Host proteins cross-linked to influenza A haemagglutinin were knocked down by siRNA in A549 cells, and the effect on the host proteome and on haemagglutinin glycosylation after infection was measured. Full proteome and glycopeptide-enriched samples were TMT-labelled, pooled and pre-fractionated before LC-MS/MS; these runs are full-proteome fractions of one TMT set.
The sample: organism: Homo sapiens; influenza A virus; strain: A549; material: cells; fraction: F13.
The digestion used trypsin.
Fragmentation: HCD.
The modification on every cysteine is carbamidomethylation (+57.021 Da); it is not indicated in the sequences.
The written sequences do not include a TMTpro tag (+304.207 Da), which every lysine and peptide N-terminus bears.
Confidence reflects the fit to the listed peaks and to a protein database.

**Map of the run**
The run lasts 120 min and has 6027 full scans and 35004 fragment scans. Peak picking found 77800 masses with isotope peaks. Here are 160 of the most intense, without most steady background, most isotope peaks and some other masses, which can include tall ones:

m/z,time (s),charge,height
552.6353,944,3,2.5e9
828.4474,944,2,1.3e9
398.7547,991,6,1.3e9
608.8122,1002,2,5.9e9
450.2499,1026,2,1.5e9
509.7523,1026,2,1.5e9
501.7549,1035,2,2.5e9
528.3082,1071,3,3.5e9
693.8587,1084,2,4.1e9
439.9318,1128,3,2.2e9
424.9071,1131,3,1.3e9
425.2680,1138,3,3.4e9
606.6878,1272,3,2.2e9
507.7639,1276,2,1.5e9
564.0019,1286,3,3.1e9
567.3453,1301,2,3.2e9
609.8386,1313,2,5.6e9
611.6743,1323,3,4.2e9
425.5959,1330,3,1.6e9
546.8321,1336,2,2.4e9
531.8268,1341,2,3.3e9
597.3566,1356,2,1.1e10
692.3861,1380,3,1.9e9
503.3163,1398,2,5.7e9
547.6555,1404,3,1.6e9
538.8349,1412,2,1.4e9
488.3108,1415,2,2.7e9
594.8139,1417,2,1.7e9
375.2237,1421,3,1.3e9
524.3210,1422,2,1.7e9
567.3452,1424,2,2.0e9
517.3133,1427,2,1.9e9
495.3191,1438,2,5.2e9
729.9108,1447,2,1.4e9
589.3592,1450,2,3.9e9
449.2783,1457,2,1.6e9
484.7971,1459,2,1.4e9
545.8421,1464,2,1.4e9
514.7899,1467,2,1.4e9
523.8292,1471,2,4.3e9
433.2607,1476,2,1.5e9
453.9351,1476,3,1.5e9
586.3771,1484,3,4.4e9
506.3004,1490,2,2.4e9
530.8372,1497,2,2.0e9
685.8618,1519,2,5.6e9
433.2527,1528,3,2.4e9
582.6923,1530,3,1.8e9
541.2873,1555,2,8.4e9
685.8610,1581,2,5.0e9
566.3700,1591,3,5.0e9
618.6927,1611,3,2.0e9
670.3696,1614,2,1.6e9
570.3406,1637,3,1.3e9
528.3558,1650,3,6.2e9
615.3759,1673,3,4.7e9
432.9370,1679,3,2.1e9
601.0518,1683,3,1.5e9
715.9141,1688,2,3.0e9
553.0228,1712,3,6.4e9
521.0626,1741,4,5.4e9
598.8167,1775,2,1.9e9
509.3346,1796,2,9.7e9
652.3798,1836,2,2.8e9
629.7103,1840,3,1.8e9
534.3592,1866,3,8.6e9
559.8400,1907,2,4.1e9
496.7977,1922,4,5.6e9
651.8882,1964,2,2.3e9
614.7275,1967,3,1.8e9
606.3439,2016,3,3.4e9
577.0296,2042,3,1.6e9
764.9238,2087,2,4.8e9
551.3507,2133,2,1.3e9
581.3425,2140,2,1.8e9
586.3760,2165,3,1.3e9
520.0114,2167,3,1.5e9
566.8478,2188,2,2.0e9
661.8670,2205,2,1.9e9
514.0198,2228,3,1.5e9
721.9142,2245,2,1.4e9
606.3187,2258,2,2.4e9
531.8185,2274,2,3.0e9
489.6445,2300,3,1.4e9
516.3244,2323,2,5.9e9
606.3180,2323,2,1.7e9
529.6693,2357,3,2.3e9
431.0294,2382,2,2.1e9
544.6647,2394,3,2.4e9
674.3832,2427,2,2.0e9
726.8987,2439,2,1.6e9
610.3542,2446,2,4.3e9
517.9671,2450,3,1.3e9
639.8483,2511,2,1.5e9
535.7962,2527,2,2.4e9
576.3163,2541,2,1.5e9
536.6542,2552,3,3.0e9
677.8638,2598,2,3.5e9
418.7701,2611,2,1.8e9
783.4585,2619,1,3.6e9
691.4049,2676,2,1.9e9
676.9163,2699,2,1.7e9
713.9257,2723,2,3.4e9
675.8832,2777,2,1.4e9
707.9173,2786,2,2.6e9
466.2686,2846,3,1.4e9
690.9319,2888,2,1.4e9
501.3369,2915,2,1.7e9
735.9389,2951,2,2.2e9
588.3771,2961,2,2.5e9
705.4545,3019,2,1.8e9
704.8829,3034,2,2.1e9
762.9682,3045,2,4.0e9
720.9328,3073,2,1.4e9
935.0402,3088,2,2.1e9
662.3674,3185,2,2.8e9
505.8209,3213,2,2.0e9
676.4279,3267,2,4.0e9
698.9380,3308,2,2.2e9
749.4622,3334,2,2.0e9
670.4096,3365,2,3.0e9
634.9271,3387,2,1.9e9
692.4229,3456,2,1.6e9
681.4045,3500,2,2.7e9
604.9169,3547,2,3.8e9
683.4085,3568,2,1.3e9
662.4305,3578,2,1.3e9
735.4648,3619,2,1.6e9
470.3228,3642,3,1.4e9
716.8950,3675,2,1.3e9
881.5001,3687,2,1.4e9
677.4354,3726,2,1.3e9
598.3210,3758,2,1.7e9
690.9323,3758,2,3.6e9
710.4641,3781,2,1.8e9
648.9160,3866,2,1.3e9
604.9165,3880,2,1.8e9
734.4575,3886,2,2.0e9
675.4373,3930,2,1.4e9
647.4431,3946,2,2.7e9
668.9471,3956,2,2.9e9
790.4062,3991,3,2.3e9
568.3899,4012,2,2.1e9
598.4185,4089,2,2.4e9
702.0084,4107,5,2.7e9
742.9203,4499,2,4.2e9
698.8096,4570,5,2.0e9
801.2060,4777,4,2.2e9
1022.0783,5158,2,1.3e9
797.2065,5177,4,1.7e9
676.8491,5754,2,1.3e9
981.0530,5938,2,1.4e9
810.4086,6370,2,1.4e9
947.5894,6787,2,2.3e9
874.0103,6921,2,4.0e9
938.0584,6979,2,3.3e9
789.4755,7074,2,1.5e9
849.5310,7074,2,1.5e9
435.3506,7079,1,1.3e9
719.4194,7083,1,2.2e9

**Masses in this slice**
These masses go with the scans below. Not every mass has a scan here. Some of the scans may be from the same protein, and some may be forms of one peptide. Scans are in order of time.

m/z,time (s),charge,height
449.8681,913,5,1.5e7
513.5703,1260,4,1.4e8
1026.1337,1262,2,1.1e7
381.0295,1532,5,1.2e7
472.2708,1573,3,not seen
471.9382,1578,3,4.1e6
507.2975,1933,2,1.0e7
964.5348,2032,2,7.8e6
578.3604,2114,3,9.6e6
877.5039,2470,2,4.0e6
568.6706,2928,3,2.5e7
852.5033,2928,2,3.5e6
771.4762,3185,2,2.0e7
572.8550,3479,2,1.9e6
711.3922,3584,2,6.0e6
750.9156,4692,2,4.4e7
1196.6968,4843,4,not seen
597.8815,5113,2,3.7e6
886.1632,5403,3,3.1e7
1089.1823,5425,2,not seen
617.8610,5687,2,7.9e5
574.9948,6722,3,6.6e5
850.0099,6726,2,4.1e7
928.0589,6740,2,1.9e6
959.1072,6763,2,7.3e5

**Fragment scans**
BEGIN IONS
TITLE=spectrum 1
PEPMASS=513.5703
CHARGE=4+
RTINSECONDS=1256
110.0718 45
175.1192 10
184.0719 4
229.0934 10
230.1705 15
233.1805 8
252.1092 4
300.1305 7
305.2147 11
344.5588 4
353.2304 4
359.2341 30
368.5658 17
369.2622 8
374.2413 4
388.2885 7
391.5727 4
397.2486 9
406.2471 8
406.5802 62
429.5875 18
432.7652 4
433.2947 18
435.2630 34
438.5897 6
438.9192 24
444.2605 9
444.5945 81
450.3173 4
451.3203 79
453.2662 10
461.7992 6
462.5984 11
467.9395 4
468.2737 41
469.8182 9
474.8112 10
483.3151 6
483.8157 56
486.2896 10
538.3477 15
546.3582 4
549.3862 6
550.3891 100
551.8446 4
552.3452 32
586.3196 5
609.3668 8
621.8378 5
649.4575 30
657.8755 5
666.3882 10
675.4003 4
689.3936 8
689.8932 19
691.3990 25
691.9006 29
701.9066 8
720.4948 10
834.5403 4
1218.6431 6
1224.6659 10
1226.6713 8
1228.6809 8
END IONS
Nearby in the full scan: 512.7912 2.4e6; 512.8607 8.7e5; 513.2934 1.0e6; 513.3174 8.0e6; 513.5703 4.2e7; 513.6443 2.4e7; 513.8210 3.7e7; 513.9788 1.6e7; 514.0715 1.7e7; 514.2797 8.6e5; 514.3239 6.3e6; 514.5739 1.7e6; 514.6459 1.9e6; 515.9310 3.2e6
Rank 1: KQTHNNAVVK
ID confidence: 0.99
Peak assignments:
550.3891 y2
444.5945 b6^3
451.3203 y1
406.5802 b5^3
483.8157 b3^2
110.0718 imm(H)
468.2737 b7^3
552.3452 b4^2
649.4575 y3
438.9192 y9^3
433.2947 b2^2
368.5658 b4^3
305.2147 tag ion
474.8112 b3-H2O^2
666.3882 b6^2
229.0934 int(NN)
720.4948 y4
701.9066 b7^2
369.2622 b1^2
609.3668 b5^2
300.1305 int(NNA)
657.8755 y9^2
252.1092 int(HN)
834.5403 y5

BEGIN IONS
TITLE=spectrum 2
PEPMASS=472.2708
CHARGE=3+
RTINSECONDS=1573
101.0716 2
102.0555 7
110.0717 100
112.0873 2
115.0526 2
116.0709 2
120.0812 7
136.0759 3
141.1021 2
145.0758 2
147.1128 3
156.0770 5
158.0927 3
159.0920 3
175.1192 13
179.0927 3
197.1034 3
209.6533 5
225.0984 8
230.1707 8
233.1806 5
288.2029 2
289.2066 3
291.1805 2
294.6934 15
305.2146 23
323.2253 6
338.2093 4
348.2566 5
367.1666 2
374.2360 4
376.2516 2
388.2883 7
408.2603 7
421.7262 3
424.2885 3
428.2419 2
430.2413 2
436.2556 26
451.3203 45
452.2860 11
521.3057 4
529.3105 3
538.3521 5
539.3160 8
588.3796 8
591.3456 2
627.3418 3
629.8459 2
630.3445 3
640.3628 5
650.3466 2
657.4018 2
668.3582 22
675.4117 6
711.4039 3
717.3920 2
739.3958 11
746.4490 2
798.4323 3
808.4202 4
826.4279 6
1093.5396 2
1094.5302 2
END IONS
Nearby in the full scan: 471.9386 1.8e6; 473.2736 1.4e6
Rank 1: FSEASHK via the M+1 peak
ID confidence: 0.99
Peak assignments:
110.0717 imm(H)
451.3203 y1
305.2146 tag ion
668.3582 b3
294.6934 y2^2
739.3958 b4
452.2860 b1
539.3160 b2
588.3796 y2
225.0984 int(SH)
120.0812 imm(F)
102.0555 imm(E)
826.4279 b5
675.4117 y3
640.3628 a3
521.3057 b2-H2O
808.4202 b5-H2O
338.2093 y3^2
798.4323 a5
424.2885 a1
197.1034 int(SH-CO)
711.4039 a4
746.4490 y4
657.4018 y3-H2O
650.3466 b3-H2O

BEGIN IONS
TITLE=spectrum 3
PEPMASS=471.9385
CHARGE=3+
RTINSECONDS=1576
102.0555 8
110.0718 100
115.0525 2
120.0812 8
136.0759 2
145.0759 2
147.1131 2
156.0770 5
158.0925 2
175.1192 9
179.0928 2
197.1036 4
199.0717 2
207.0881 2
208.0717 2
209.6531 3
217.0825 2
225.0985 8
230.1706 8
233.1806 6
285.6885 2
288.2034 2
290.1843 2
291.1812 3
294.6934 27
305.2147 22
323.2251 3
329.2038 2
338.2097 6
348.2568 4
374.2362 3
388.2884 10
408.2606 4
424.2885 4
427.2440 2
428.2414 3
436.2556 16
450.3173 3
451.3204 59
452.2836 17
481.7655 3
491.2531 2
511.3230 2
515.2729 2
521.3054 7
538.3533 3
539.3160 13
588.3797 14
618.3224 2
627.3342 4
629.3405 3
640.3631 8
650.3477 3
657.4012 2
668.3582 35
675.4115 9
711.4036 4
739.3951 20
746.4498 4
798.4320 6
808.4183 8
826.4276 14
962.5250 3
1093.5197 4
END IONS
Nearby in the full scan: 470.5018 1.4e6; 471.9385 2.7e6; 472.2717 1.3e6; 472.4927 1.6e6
Rank 1: FSEASHK
ID confidence: 0.99
Peak assignments:
110.0718 imm(H)
451.3204 y1
668.3582 b3
294.6934 y2^2
305.2147 tag ion
739.3951 b4
452.2836 b1
826.4276 b5
588.3797 y2
539.3160 b2
675.4115 y3
225.0985 int(SH)
102.0555 imm(E)
808.4183 b5-H2O
120.0812 imm(F)
640.3631 a3
521.3054 b2-H2O
338.2097 y3^2
798.4320 a5
424.2885 a1
197.1036 int(SH-CO)
711.4036 a4
746.4498 y4
650.3477 b3-H2O
962.5250 y6
481.7655 y6^2
207.0881 int(SH-H2O)
657.4012 y3-H2O
217.0825 int(SE)
329.2038 y3-H2O^2
199.0717 int(SE-H2O)
511.3230 a2

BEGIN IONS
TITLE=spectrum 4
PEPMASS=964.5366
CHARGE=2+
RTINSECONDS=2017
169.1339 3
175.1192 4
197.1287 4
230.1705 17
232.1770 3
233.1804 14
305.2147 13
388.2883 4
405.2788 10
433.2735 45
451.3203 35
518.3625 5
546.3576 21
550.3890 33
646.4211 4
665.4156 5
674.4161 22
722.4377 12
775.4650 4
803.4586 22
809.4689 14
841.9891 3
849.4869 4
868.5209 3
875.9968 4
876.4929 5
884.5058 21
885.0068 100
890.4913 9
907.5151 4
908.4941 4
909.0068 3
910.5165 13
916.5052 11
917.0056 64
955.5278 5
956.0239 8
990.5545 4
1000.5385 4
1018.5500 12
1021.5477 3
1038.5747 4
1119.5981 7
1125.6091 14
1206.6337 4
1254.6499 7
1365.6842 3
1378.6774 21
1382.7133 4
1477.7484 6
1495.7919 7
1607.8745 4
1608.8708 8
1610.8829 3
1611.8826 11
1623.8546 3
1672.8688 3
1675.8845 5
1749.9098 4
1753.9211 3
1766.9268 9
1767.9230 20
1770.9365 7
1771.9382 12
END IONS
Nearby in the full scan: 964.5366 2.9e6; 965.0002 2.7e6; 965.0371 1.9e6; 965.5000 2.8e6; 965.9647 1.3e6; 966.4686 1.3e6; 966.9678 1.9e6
Rank 1: QLQESQTSGDVK
ID confidence: 0.99
Peak assignments:
433.2735 b1
451.3203 y1
550.3890 y2
674.4161 b3
803.4586 b4
546.3576 b2
1378.6774 b10
809.4689 y5
1125.6091 y8
305.2147 tag ion
910.5165 y6
722.4377 y4
1018.5500 b6
405.2788 a1
890.4913 b5
956.0239 p-NH3^2
1495.7919 y11
1119.5981 b7
1254.6499 y9
1477.7484 b11
518.3625 a2
665.4156 y3
955.5278 p-H2O^2
775.4650 a4
1038.5747 y7
1382.7133 y10
1206.6337 b8
1000.5385 b6-H2O
990.5545 a6
646.4211 a3
1365.6842 y10-NH3
1021.5477 y7-NH3

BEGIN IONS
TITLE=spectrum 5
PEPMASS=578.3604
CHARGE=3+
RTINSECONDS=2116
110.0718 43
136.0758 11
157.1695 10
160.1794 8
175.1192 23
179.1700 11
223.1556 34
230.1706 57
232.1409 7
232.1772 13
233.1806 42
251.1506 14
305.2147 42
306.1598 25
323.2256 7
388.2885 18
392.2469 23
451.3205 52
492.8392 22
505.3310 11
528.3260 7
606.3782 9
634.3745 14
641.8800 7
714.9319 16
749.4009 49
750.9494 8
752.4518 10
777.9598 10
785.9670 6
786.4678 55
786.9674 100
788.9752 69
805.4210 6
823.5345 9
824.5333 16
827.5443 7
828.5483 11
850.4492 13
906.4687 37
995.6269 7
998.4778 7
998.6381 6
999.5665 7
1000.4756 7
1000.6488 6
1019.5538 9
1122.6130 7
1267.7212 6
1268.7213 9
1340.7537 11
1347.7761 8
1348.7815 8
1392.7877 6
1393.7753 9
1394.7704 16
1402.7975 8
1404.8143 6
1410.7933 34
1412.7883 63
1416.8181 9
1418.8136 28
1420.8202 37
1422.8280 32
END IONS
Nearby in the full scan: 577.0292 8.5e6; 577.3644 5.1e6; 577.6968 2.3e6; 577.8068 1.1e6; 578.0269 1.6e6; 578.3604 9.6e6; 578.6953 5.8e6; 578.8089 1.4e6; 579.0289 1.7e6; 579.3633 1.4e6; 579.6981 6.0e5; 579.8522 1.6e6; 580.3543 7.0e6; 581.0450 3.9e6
Rank 1: SLEDTKK
ID confidence: 0.98
Peak assignments:
451.3205 y1
749.4009 b4
305.2147 tag ion
392.2469 b1
492.8392 y3^2
634.3745 b3
850.4492 b5
505.3310 b2
606.3782 a3
641.8800 b6^2

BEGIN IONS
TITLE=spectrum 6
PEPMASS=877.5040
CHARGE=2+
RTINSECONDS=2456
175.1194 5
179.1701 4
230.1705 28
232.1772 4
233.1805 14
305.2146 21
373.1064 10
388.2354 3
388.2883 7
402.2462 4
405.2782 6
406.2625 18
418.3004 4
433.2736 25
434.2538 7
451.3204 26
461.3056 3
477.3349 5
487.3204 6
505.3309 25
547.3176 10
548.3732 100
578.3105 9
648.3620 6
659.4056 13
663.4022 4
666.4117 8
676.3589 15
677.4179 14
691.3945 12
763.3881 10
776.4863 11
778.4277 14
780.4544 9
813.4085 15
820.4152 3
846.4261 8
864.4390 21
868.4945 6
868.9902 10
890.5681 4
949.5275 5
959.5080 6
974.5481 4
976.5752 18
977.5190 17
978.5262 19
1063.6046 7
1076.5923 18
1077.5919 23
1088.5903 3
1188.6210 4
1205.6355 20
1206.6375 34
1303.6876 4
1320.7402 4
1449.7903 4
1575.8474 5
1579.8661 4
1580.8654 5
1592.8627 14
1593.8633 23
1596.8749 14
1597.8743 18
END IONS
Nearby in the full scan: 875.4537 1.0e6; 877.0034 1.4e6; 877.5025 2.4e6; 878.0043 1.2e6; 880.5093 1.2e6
Rank 1: EGSLSPVNSQK
ID confidence: 0.90
Peak assignments:
451.3204 y1
305.2146 tag ion
976.5752 y6
406.2625 a1
778.4277 b5
691.3945 b4
868.9902 p-NH3^2
578.3105 b3
780.4544 y4
666.4117 y3
434.2538 b1
1063.6046 y7
868.4945 p-H2O^2
1320.7402 y10
974.5481 b7
663.4022 a4
1303.6876 b10
1088.5903 b8
Apparently also in the isolation window: QNESTIVEPK [z=2] - b2 547.3176, y2 548.3732, b3 676.3589, y3 677.4179, b4 763.3881, y4 776.4863, b5 864.4390, b6 977.5190, b7 1076.5923, b8 1205.6355

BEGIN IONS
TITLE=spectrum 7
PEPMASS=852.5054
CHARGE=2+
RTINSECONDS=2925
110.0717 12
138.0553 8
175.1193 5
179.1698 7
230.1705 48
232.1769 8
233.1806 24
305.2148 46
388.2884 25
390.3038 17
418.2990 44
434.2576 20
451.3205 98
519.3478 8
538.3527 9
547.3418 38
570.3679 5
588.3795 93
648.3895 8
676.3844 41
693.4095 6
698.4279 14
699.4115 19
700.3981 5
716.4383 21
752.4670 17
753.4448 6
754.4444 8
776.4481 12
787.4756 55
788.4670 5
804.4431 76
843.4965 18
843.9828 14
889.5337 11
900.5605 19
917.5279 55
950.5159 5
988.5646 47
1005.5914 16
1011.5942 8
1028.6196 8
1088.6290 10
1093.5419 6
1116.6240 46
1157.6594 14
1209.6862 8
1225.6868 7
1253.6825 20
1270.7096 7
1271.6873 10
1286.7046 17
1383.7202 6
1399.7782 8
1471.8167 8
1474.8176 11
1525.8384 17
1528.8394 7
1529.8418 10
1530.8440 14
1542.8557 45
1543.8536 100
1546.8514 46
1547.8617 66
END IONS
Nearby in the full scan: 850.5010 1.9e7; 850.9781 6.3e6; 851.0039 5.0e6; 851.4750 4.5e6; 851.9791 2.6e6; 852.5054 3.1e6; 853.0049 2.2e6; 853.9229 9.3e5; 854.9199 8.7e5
Rank 1: LEEQIAQHK
ID confidence: 0.99
Peak assignments:
451.3205 y1
588.3795 y2
804.4431 b4
787.4756 y4
917.5279 b5
988.5646 b6
1116.6240 b7
305.2148 tag ion
418.2990 b1
676.3844 b3
547.3418 b2
716.4383 y3
1253.6825 b8
900.5605 y5
699.4115 y3-NH3
843.4965 p-H2O^2
390.3038 a1
1286.7046 y8
843.9828 p-NH3^2
698.4279 y3-H2O
1157.6594 y7
110.0717 imm(H)
776.4481 a4
889.5337 a5
1088.6290 a7
1011.5942 y6-NH3
1028.6196 y6
648.3895 a3
519.3478 a2
1225.6868 a8
570.3679 y2-H2O

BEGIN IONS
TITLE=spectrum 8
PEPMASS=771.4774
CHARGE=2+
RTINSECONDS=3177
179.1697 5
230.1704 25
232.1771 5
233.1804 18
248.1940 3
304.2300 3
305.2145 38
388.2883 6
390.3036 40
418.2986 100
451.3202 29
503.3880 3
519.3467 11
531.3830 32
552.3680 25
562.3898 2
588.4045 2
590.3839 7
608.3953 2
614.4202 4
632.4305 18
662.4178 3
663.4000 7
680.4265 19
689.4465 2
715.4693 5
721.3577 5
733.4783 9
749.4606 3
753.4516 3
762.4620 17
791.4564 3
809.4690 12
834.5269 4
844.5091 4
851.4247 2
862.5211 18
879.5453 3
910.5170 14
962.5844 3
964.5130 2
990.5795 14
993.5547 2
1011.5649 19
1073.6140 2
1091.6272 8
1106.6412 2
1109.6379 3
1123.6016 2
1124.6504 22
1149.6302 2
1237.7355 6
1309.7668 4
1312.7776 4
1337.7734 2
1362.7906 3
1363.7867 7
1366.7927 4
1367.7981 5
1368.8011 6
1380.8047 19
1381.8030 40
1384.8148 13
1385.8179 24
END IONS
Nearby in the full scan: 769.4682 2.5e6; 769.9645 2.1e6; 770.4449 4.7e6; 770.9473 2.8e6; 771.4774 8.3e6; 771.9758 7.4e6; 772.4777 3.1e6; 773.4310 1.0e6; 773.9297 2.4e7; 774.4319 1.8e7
Rank 1: ILTTEQTK
ID confidence: 0.99
Peak assignments:
418.2986 b1
390.3036 a1
305.2145 tag ion
531.3830 b2
451.3202 y1
552.3680 y2
1124.6504 y7
1011.5649 y6
680.4265 y3
632.4305 b3
862.5211 b5
762.4620 p-H2O^2
910.5170 y5
990.5795 b6
809.4690 y4
733.4783 b4
1091.6272 b7
663.4000 y3-NH3
715.4693 b4-H2O
844.5091 b5-H2O
614.4202 b3-H2O
834.5269 a5
791.4564 y4-H2O
503.3880 a2
662.4178 y3-H2O
962.5844 a6
1106.6412 y7-H2O
1073.6140 b7-H2O
993.5547 y6-H2O

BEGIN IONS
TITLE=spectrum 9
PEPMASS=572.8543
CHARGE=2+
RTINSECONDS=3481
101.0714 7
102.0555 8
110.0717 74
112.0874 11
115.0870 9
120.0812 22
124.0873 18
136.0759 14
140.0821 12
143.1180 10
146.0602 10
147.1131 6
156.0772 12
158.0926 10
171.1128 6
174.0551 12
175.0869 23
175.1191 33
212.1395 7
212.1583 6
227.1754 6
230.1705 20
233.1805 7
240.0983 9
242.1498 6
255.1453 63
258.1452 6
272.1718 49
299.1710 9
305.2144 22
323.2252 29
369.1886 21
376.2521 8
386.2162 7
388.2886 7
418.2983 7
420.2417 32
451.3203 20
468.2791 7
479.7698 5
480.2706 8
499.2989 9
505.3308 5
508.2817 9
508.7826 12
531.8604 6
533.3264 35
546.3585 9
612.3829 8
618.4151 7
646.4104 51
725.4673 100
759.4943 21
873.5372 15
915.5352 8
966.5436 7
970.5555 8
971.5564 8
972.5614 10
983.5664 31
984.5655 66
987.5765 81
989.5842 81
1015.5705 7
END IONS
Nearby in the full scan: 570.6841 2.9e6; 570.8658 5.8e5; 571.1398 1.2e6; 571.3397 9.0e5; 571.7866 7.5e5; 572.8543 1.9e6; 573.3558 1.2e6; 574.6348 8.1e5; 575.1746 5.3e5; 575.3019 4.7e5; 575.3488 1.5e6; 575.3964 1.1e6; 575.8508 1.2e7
Rank 1: DLILNPR
ID confidence: 0.99
Peak assignments:
725.4673 y6
255.1453 y2-NH3
646.4104 b3
272.1718 y2
533.3264 b2
175.1191 y1
420.2417 b1
305.2144 tag ion
759.4943 b4
369.1886 y3-NH3
873.5372 b5
112.0874 imm(R-NH3)
158.0926 y1-NH3
499.2989 y4
612.3829 y5
618.4151 a3
386.2162 y3
505.3308 a2

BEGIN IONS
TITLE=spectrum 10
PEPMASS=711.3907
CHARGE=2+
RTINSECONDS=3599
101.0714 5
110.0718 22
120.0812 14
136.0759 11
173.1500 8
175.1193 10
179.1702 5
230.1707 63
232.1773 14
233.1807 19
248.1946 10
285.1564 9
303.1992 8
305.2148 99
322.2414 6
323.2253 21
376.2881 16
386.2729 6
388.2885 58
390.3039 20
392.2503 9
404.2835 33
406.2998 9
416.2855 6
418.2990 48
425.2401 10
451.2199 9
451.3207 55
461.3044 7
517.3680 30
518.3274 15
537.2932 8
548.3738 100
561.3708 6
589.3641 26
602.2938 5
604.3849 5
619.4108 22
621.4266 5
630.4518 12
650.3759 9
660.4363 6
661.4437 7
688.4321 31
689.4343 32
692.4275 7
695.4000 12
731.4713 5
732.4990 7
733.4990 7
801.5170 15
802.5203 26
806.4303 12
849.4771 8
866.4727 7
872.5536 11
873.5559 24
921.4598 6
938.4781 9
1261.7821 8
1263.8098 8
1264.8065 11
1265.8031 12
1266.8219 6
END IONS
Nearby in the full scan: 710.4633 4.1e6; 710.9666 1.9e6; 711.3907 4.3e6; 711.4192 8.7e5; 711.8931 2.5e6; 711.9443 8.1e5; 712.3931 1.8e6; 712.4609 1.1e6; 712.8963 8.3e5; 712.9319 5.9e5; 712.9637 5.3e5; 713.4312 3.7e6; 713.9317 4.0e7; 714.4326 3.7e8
Rank 1: no reliable match
A peptide near this m/z would explain some peaks: VNAVIAPK [z=2] - y1 451.3207, b2 518.3274, y2 548.3738, b3 589.3641, y3 619.4108, b4 688.4321, y4 732.4990, b5 801.5170, b6 872.5536

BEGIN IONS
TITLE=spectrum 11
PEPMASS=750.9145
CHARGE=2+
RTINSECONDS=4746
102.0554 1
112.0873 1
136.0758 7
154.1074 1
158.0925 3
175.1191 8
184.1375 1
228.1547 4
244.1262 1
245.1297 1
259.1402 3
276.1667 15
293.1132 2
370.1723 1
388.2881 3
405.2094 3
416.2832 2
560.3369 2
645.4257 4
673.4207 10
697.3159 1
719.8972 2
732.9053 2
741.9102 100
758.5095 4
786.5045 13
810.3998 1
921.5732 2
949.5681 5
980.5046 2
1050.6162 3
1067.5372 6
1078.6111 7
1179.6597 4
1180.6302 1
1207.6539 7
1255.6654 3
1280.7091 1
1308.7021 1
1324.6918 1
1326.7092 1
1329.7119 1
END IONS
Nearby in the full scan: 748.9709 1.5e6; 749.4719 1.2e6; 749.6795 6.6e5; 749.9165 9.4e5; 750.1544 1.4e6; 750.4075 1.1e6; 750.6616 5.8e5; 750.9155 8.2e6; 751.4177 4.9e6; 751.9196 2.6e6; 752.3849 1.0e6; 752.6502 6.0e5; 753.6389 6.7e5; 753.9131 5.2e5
Rank 1: none found

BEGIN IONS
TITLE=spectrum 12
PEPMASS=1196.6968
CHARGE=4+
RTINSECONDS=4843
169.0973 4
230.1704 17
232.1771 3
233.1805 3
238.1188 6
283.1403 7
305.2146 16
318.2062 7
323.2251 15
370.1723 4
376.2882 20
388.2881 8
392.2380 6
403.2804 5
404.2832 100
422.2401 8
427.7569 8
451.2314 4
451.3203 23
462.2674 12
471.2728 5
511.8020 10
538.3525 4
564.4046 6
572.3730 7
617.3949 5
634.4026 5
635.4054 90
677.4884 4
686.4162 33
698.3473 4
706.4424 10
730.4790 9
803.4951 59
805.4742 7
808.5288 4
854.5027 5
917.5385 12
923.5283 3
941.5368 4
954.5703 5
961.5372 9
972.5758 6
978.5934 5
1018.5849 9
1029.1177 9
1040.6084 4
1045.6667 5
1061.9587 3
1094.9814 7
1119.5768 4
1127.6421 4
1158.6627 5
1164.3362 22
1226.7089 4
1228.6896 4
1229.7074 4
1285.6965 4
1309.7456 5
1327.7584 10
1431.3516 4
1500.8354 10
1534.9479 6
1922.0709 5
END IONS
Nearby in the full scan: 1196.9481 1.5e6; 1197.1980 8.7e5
Rank 1: VPANPASVSTVPSKLPTSSKPPGAVPSNALTNPAPSK via the M+1 peak
ID confidence: 0.99
Peak assignments:
404.2832 b1
635.4054 y3
803.4951 y5
686.4162 b4
451.3203 y1
376.2882 a1
305.2146 tag ion
917.5385 y6
1327.7584 b11
1500.8354 y12
706.4424 y4
1029.1177 b15^2
1018.5849 y7
961.5372 y17^2
730.4790 int(PSKL)
422.2401 int(PPGAV)
572.3730 b3
1094.9814 b25^3
318.2062 y3^2
283.1403 int(PAN)
805.4742 int(PTSSK)
972.5758 b14^2
617.3949 y3-H2O
854.5027 b6
1309.7456 b11-H2O
954.5703 b20^3
1922.0709 y17
370.1723 int(NPAS)
1431.3516 b20^2
451.2314 int(PANPA)
1127.6421 b9
941.5368 b7
1040.6084 b8
169.0973 int(PA)
538.3525 y2
1228.6896 b10
923.5283 b7-H2O
1061.9587 b24^3

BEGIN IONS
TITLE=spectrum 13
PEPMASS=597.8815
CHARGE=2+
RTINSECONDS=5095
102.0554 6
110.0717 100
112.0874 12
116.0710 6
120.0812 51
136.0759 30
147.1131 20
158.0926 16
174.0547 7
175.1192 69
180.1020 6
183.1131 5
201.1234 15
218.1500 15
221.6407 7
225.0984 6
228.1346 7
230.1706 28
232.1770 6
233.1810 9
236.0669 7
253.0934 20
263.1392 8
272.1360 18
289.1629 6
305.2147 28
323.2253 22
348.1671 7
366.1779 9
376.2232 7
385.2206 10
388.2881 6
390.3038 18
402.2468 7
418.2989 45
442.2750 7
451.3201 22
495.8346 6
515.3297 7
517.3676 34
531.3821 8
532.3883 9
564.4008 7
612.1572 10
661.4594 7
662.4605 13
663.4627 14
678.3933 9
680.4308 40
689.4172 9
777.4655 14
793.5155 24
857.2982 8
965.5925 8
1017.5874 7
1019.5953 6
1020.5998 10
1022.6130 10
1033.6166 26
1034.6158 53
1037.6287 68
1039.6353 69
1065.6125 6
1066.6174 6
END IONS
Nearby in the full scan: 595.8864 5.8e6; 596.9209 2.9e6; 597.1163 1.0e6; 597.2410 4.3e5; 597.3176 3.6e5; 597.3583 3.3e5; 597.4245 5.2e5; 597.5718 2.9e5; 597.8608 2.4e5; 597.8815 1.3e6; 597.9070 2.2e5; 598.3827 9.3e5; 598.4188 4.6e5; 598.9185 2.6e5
Rank 1: LVYILNR
ID confidence: 0.99
Peak assignments:
175.1192 y1
418.2989 b1
680.4308 b3
517.3676 b2
136.0759 imm(Y)
305.2147 tag ion
793.5155 b4
272.1360 y2-NH3
390.3038 a1
158.0926 y1-NH3
777.4655 y6
112.0874 imm(R-NH3)
385.2206 y3-NH3
678.3933 y5
402.2468 y3
515.3297 y4
376.2232 int(VYI)
289.1629 y2

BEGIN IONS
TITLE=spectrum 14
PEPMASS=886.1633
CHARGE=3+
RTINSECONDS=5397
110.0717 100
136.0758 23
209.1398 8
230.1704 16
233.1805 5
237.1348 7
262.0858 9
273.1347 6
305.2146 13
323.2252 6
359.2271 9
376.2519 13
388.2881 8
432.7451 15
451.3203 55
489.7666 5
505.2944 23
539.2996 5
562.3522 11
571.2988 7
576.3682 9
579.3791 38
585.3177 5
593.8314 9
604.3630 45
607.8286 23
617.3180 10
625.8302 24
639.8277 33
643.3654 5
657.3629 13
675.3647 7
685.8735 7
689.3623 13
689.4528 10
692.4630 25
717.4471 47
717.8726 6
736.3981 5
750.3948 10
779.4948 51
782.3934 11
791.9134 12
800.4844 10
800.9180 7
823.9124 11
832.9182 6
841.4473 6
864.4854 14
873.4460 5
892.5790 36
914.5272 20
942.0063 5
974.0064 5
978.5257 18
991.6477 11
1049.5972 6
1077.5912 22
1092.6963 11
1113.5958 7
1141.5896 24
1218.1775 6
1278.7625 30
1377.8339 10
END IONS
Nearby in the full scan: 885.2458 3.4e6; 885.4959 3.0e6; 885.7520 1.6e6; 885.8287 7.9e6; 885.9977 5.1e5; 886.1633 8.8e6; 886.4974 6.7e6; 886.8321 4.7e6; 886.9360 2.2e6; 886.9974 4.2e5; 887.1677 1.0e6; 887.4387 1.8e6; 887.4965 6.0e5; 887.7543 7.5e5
Rank 1: AEVIM[Oxidation]NYHVGETVLSLQK via the M+1 peak
ID confidence: 0.99
Peak assignments:
110.0717 imm(H)
451.3203 y1
779.4948 y4
717.4471 b4
604.3630 b3
579.3791 y2
892.5790 y5
639.8277 b8^2
1278.7625 y9
692.4630 y3
1141.5896 b7
505.2944 b2
136.0758 imm(Y)
1077.5912 b7-CH4SO
914.5272 b6-CH4SO
978.5257 b6
864.4854 b5
376.2519 b1
305.2146 tag ion
689.3623 b9^2
823.9124 b12-H2O^2
562.3522 y2-NH3
991.6477 y6
1092.6963 y7
782.3934 b11^2
689.4528 a4
800.4844 b5-CH4SO
1377.8339 y10
262.0858 int(M[Oxidation]N)
576.3682 a3
209.1398 int(HV-CO)
237.1348 int(HV)
1113.5958 a7
717.8726 b10^2
832.9182 b12^2
873.4460 b13-H2O^2

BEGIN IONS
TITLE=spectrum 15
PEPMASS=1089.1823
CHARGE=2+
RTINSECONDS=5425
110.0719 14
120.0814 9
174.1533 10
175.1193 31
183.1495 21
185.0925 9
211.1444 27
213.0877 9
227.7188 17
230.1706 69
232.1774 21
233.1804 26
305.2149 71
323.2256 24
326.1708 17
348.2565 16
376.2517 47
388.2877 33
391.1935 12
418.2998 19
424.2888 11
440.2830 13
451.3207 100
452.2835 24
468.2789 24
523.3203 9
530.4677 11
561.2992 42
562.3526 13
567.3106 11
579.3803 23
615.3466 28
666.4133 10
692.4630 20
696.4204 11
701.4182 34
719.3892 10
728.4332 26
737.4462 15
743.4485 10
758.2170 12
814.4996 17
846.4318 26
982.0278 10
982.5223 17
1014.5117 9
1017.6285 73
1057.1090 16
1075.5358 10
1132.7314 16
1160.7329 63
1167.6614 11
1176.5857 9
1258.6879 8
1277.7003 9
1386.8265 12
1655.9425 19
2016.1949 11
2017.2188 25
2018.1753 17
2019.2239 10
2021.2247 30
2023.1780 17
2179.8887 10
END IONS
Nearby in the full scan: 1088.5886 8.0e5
Rank 1: YFLKPEVLQK
ID confidence: 0.99
Peak assignments:
451.3207 y1
1017.6285 y6
305.2149 tag ion
1160.7329 b4
615.3466 b2
728.4332 b3
468.2789 b1
579.3803 y2
692.4630 y3
326.1708 int(PEV)
1132.7314 a4
562.3526 y2-NH3
440.2830 a1
1386.8265 b6
567.3106 int(PEVLQ)
743.4485 b7^2
120.0814 imm(F)

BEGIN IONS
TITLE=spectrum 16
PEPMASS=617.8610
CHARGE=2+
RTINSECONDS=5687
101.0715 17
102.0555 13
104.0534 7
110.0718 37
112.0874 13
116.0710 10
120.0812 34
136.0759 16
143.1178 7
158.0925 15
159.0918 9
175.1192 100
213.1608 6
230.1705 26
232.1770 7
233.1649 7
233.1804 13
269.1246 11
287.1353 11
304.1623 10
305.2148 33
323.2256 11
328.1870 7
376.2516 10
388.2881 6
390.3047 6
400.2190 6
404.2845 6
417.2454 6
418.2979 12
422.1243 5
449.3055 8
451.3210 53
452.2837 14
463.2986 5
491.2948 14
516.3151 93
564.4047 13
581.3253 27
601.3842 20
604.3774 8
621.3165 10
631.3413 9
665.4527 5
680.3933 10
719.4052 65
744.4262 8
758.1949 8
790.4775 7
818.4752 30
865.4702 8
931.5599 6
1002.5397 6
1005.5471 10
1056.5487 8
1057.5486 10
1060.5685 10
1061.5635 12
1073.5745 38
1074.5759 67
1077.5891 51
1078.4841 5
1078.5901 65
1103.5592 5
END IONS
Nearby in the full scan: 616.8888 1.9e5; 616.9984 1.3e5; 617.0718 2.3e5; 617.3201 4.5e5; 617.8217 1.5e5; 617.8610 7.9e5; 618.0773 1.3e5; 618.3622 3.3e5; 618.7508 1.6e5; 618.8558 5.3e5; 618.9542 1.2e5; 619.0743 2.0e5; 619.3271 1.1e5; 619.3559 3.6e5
Rank 1: WLDVIER
ID confidence: 0.99
Peak assignments:
175.1192 y1
516.3151 y4
719.4052 b3
305.2148 tag ion
818.4752 b4
158.0925 y1-NH3
491.2948 b1
102.0555 imm(E)
112.0874 imm(R-NH3)
287.1353 y2-NH3
304.1623 y2
631.3413 y5
159.0918 imm(W)
604.3774 b2
744.4262 y6
328.1870 int(LDV)
790.4775 a4
417.2454 y3
931.5599 b5
400.2190 y3-NH3
463.2986 a1

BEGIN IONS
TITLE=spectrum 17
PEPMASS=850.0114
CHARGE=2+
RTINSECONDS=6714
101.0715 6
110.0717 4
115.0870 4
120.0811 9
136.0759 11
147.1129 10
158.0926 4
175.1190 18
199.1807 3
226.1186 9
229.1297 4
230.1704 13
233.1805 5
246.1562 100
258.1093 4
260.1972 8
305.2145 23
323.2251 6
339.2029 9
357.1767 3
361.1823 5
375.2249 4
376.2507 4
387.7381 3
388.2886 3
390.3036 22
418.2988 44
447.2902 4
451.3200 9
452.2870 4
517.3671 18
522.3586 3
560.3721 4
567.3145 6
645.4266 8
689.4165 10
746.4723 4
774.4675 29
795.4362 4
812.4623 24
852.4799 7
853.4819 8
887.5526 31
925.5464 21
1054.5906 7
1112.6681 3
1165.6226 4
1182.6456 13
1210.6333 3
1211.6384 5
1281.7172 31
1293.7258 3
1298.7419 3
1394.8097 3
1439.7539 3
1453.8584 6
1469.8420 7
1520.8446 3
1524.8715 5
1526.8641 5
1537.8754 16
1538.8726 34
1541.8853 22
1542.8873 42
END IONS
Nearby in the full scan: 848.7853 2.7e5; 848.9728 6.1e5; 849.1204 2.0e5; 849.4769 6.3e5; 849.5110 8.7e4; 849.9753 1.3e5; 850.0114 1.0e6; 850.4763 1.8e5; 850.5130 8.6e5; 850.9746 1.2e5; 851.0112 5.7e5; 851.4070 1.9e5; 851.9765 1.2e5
Rank 1: IVQELPQLLDAR
ID confidence: 0.99
Peak assignments:
246.1562 y2
418.2988 b1
1281.7172 y11
887.5526 b5
774.4675 b4
812.4623 y7
305.2145 tag ion
390.3036 a1
925.5464 y8
175.1190 y1
517.3671 b2
1182.6456 y10
226.1186 int(PQ)
339.2029 int(LPQ)
645.4266 b3
1054.5906 y9
1453.8584 b10
567.3145 int(PQLLD)
101.0715 imm(Q)
361.1823 y3
1165.6226 y10-NH3
795.4362 y7-NH3
452.2870 int(LPQL)
229.1297 y2-NH3
158.0926 y1-NH3
258.1093 int(QE)
746.4723 a4
357.1767 int(VQE)
1112.6681 b7

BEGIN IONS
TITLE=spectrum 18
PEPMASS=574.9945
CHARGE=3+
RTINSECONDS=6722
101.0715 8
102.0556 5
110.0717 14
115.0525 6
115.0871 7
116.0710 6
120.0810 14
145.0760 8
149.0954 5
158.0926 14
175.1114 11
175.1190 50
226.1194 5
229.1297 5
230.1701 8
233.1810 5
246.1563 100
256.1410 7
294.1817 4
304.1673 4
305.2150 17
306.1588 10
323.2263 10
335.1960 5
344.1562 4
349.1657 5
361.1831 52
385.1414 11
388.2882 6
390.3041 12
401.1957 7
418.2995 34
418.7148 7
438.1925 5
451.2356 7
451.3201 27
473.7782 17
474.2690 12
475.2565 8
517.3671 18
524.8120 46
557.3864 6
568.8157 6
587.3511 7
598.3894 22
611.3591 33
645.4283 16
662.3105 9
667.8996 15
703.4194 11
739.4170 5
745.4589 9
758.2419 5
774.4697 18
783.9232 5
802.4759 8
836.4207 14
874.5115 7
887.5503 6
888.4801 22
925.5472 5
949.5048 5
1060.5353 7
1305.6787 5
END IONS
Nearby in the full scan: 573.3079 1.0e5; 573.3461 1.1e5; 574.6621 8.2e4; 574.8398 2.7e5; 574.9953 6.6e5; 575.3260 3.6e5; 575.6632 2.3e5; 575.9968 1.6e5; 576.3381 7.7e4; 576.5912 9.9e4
Against scan 17, this peptide measures about 23.95 Da heavier. Shared peaks include scan 17's b1, b2, b3, b4, b5, y1 and y2. Moved by the same mass: that scan's y3 to 385.1414, y7 to 836.4207, y8 to 949.5048, y11 to 1305.6787.
Rank 1: IVQELPQLLDAR plus an aluminium ion in place of three protons (+23.958 Da), site not determined
ID confidence: 0.90
Peak assignments:
246.1563 y2
361.1831 y6-H2O^2
175.1190 y1
418.2995 b1
774.4697 b4
517.3671 b2
305.2150 tag ion
645.4283 b3
836.4207 y7
158.0926 y1-NH3
390.3041 a1
385.1414 y3
306.1588 y5^2
662.3105 int(PQLLD[Cation:Al]A)
101.0715 imm(Q)
475.2565 y8^2
1060.5353 y9-H2O
418.7148 y7^2
887.5503 b5
229.1297 y2-NH3
102.0556 imm(E)
949.5048 y8
1305.6787 y11
226.1194 int(PQ)

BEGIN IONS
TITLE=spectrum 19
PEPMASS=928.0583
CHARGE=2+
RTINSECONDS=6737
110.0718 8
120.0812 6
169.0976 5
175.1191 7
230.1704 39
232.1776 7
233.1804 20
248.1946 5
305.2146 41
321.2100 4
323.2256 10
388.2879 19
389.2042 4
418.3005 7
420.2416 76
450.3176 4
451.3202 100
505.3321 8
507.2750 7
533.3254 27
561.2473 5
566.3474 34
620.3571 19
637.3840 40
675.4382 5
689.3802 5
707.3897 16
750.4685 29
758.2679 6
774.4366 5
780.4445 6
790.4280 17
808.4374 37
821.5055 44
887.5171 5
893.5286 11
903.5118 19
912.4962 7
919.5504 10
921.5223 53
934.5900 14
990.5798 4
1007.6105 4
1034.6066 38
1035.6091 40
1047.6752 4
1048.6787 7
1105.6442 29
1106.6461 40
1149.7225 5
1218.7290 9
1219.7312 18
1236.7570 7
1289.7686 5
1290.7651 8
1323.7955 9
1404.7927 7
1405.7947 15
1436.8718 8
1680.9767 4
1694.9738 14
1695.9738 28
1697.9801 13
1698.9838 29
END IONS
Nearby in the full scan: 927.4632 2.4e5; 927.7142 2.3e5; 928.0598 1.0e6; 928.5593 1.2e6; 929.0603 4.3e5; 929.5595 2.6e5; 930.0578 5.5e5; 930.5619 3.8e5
Rank 1: DISSTLIALADK
ID confidence: 0.99
Peak assignments:
451.3202 y1
420.2416 b1
921.5223 b6
821.5055 y5
305.2146 tag ion
637.3840 y3
1035.6091 b7 iso1
1034.6066 b7
808.4374 b5
566.3474 y2
1105.6442 b8
750.4685 y4
533.3254 b2
620.3571 b3
903.5118 b6-H2O
790.4280 b5-H2O
707.3897 b4
934.5900 y6
893.5286 a6
919.5504 p-NH3^2
1218.7290 b9
505.3321 a2
1404.7927 b11
780.4445 a5
1289.7686 b10
689.3802 b4-H2O
389.2042 int(ISST)
1047.6752 y7

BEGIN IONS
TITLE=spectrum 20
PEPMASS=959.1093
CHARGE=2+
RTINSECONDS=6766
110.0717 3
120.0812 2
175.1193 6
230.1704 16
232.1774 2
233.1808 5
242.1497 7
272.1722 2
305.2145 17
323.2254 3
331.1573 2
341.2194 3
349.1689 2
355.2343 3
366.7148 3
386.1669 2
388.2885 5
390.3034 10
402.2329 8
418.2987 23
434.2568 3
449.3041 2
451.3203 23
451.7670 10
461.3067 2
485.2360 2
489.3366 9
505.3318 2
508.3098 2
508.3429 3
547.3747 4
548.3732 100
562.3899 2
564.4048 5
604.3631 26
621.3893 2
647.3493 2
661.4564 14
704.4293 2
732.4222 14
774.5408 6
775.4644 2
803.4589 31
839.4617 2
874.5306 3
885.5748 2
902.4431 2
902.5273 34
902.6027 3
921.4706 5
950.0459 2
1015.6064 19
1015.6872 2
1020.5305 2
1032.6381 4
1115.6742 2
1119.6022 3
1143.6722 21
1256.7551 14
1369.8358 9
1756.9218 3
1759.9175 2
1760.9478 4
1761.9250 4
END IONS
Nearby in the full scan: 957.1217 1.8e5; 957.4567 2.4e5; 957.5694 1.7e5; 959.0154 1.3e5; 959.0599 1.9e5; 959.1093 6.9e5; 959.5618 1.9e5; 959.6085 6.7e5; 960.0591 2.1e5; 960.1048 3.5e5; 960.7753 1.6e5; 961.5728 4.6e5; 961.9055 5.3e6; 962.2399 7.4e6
Rank 1: IADQAVLQLLPK
ID confidence: 0.99
Peak assignments:
548.3732 y2
902.5273 b6
803.4589 b5
604.3631 b3
451.3203 y1
418.2987 b1
1143.6722 b8
1015.6064 b7
305.2145 tag ion
661.4564 y3
732.4222 b4
1256.7551 b9
390.3034 a1
1369.8358 b10
489.3366 b2
242.1497 int(LQ)
774.5408 y4
902.6027 y5
874.5306 a6
355.2343 int(LQL)
508.3429 y6^2
341.2194 int(VLQ)
1115.6742 a8
885.5748 y5-NH3
1015.6872 y6
386.1669 int(ADQA)
775.4644 a5
704.4293 a4

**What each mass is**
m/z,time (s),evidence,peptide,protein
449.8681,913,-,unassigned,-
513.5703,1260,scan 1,KQTHNNAVVK,HK1
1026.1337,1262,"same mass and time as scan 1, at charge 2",KQTHNNAVVK,HK1
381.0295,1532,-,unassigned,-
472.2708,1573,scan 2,FSEASHK via the M+1 peak,DST
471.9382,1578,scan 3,FSEASHK,DST
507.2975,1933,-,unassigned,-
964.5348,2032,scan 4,QLQESQTSGDVK,DST
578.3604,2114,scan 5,SLEDTKK,DST
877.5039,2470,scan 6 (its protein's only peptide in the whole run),EGSLSPVNSQK,HECW1 (rests on one peptide)
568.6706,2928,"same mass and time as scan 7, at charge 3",LEEQIAQHK,DST
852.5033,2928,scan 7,LEEQIAQHK,DST
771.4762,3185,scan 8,ILTTEQTK,DST
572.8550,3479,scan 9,DLILNPR,SF3B3
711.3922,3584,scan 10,unassigned,-
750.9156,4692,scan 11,unassigned,-
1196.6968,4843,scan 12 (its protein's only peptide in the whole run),VPANPASVSTVPSKLPTSSKPPGAVPSNALTNPAPSK via the M+1 peak,MAVS (rests on one peptide)
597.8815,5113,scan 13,LVYILNR,SF3B3
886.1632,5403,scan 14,AEVIM[Oxidation]NYHVGETVLSLQK via the M+1 peak,SF3B3
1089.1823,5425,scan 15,YFLKPEVLQK,NCEH1
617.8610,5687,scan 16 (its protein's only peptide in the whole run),WLDVIER,TBC1D10A (rests on one peptide)
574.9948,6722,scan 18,"IVQELPQLLDAR plus an aluminium ion in place of three protons (+23.958 Da), site not determined",NCEH1
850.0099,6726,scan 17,IVQELPQLLDAR,NCEH1
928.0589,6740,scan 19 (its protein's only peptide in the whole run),DISSTLIALADK,MTA1 (rests on one peptide)
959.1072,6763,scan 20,IADQAVLQLLPK,NCEH1

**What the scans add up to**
- Scans 2, 3, 4, 5, 7 and 8: 5 peptides of Dystonin (DST, Q03001). These scans cover residues 489-496, 1535-1546, 4247-4253, 4410-4416 and 5537-5545 of its 7570 residues.
- Scans 9, 13 and 14: 3 peptides of Splicing factor 3B subunit 3 (SF3B3, Q15393). These scans cover residues 140-146, 912-918 and 1089-1106 of its 1217 residues.
- Scans 15, 17, 18 and 20: 3 peptides of Neutral cholesterol ester hydrolase 1 (NCEH1, Q6PIU2). These scans cover residues 168-177, 312-323 and 328-339 of its 408 residues.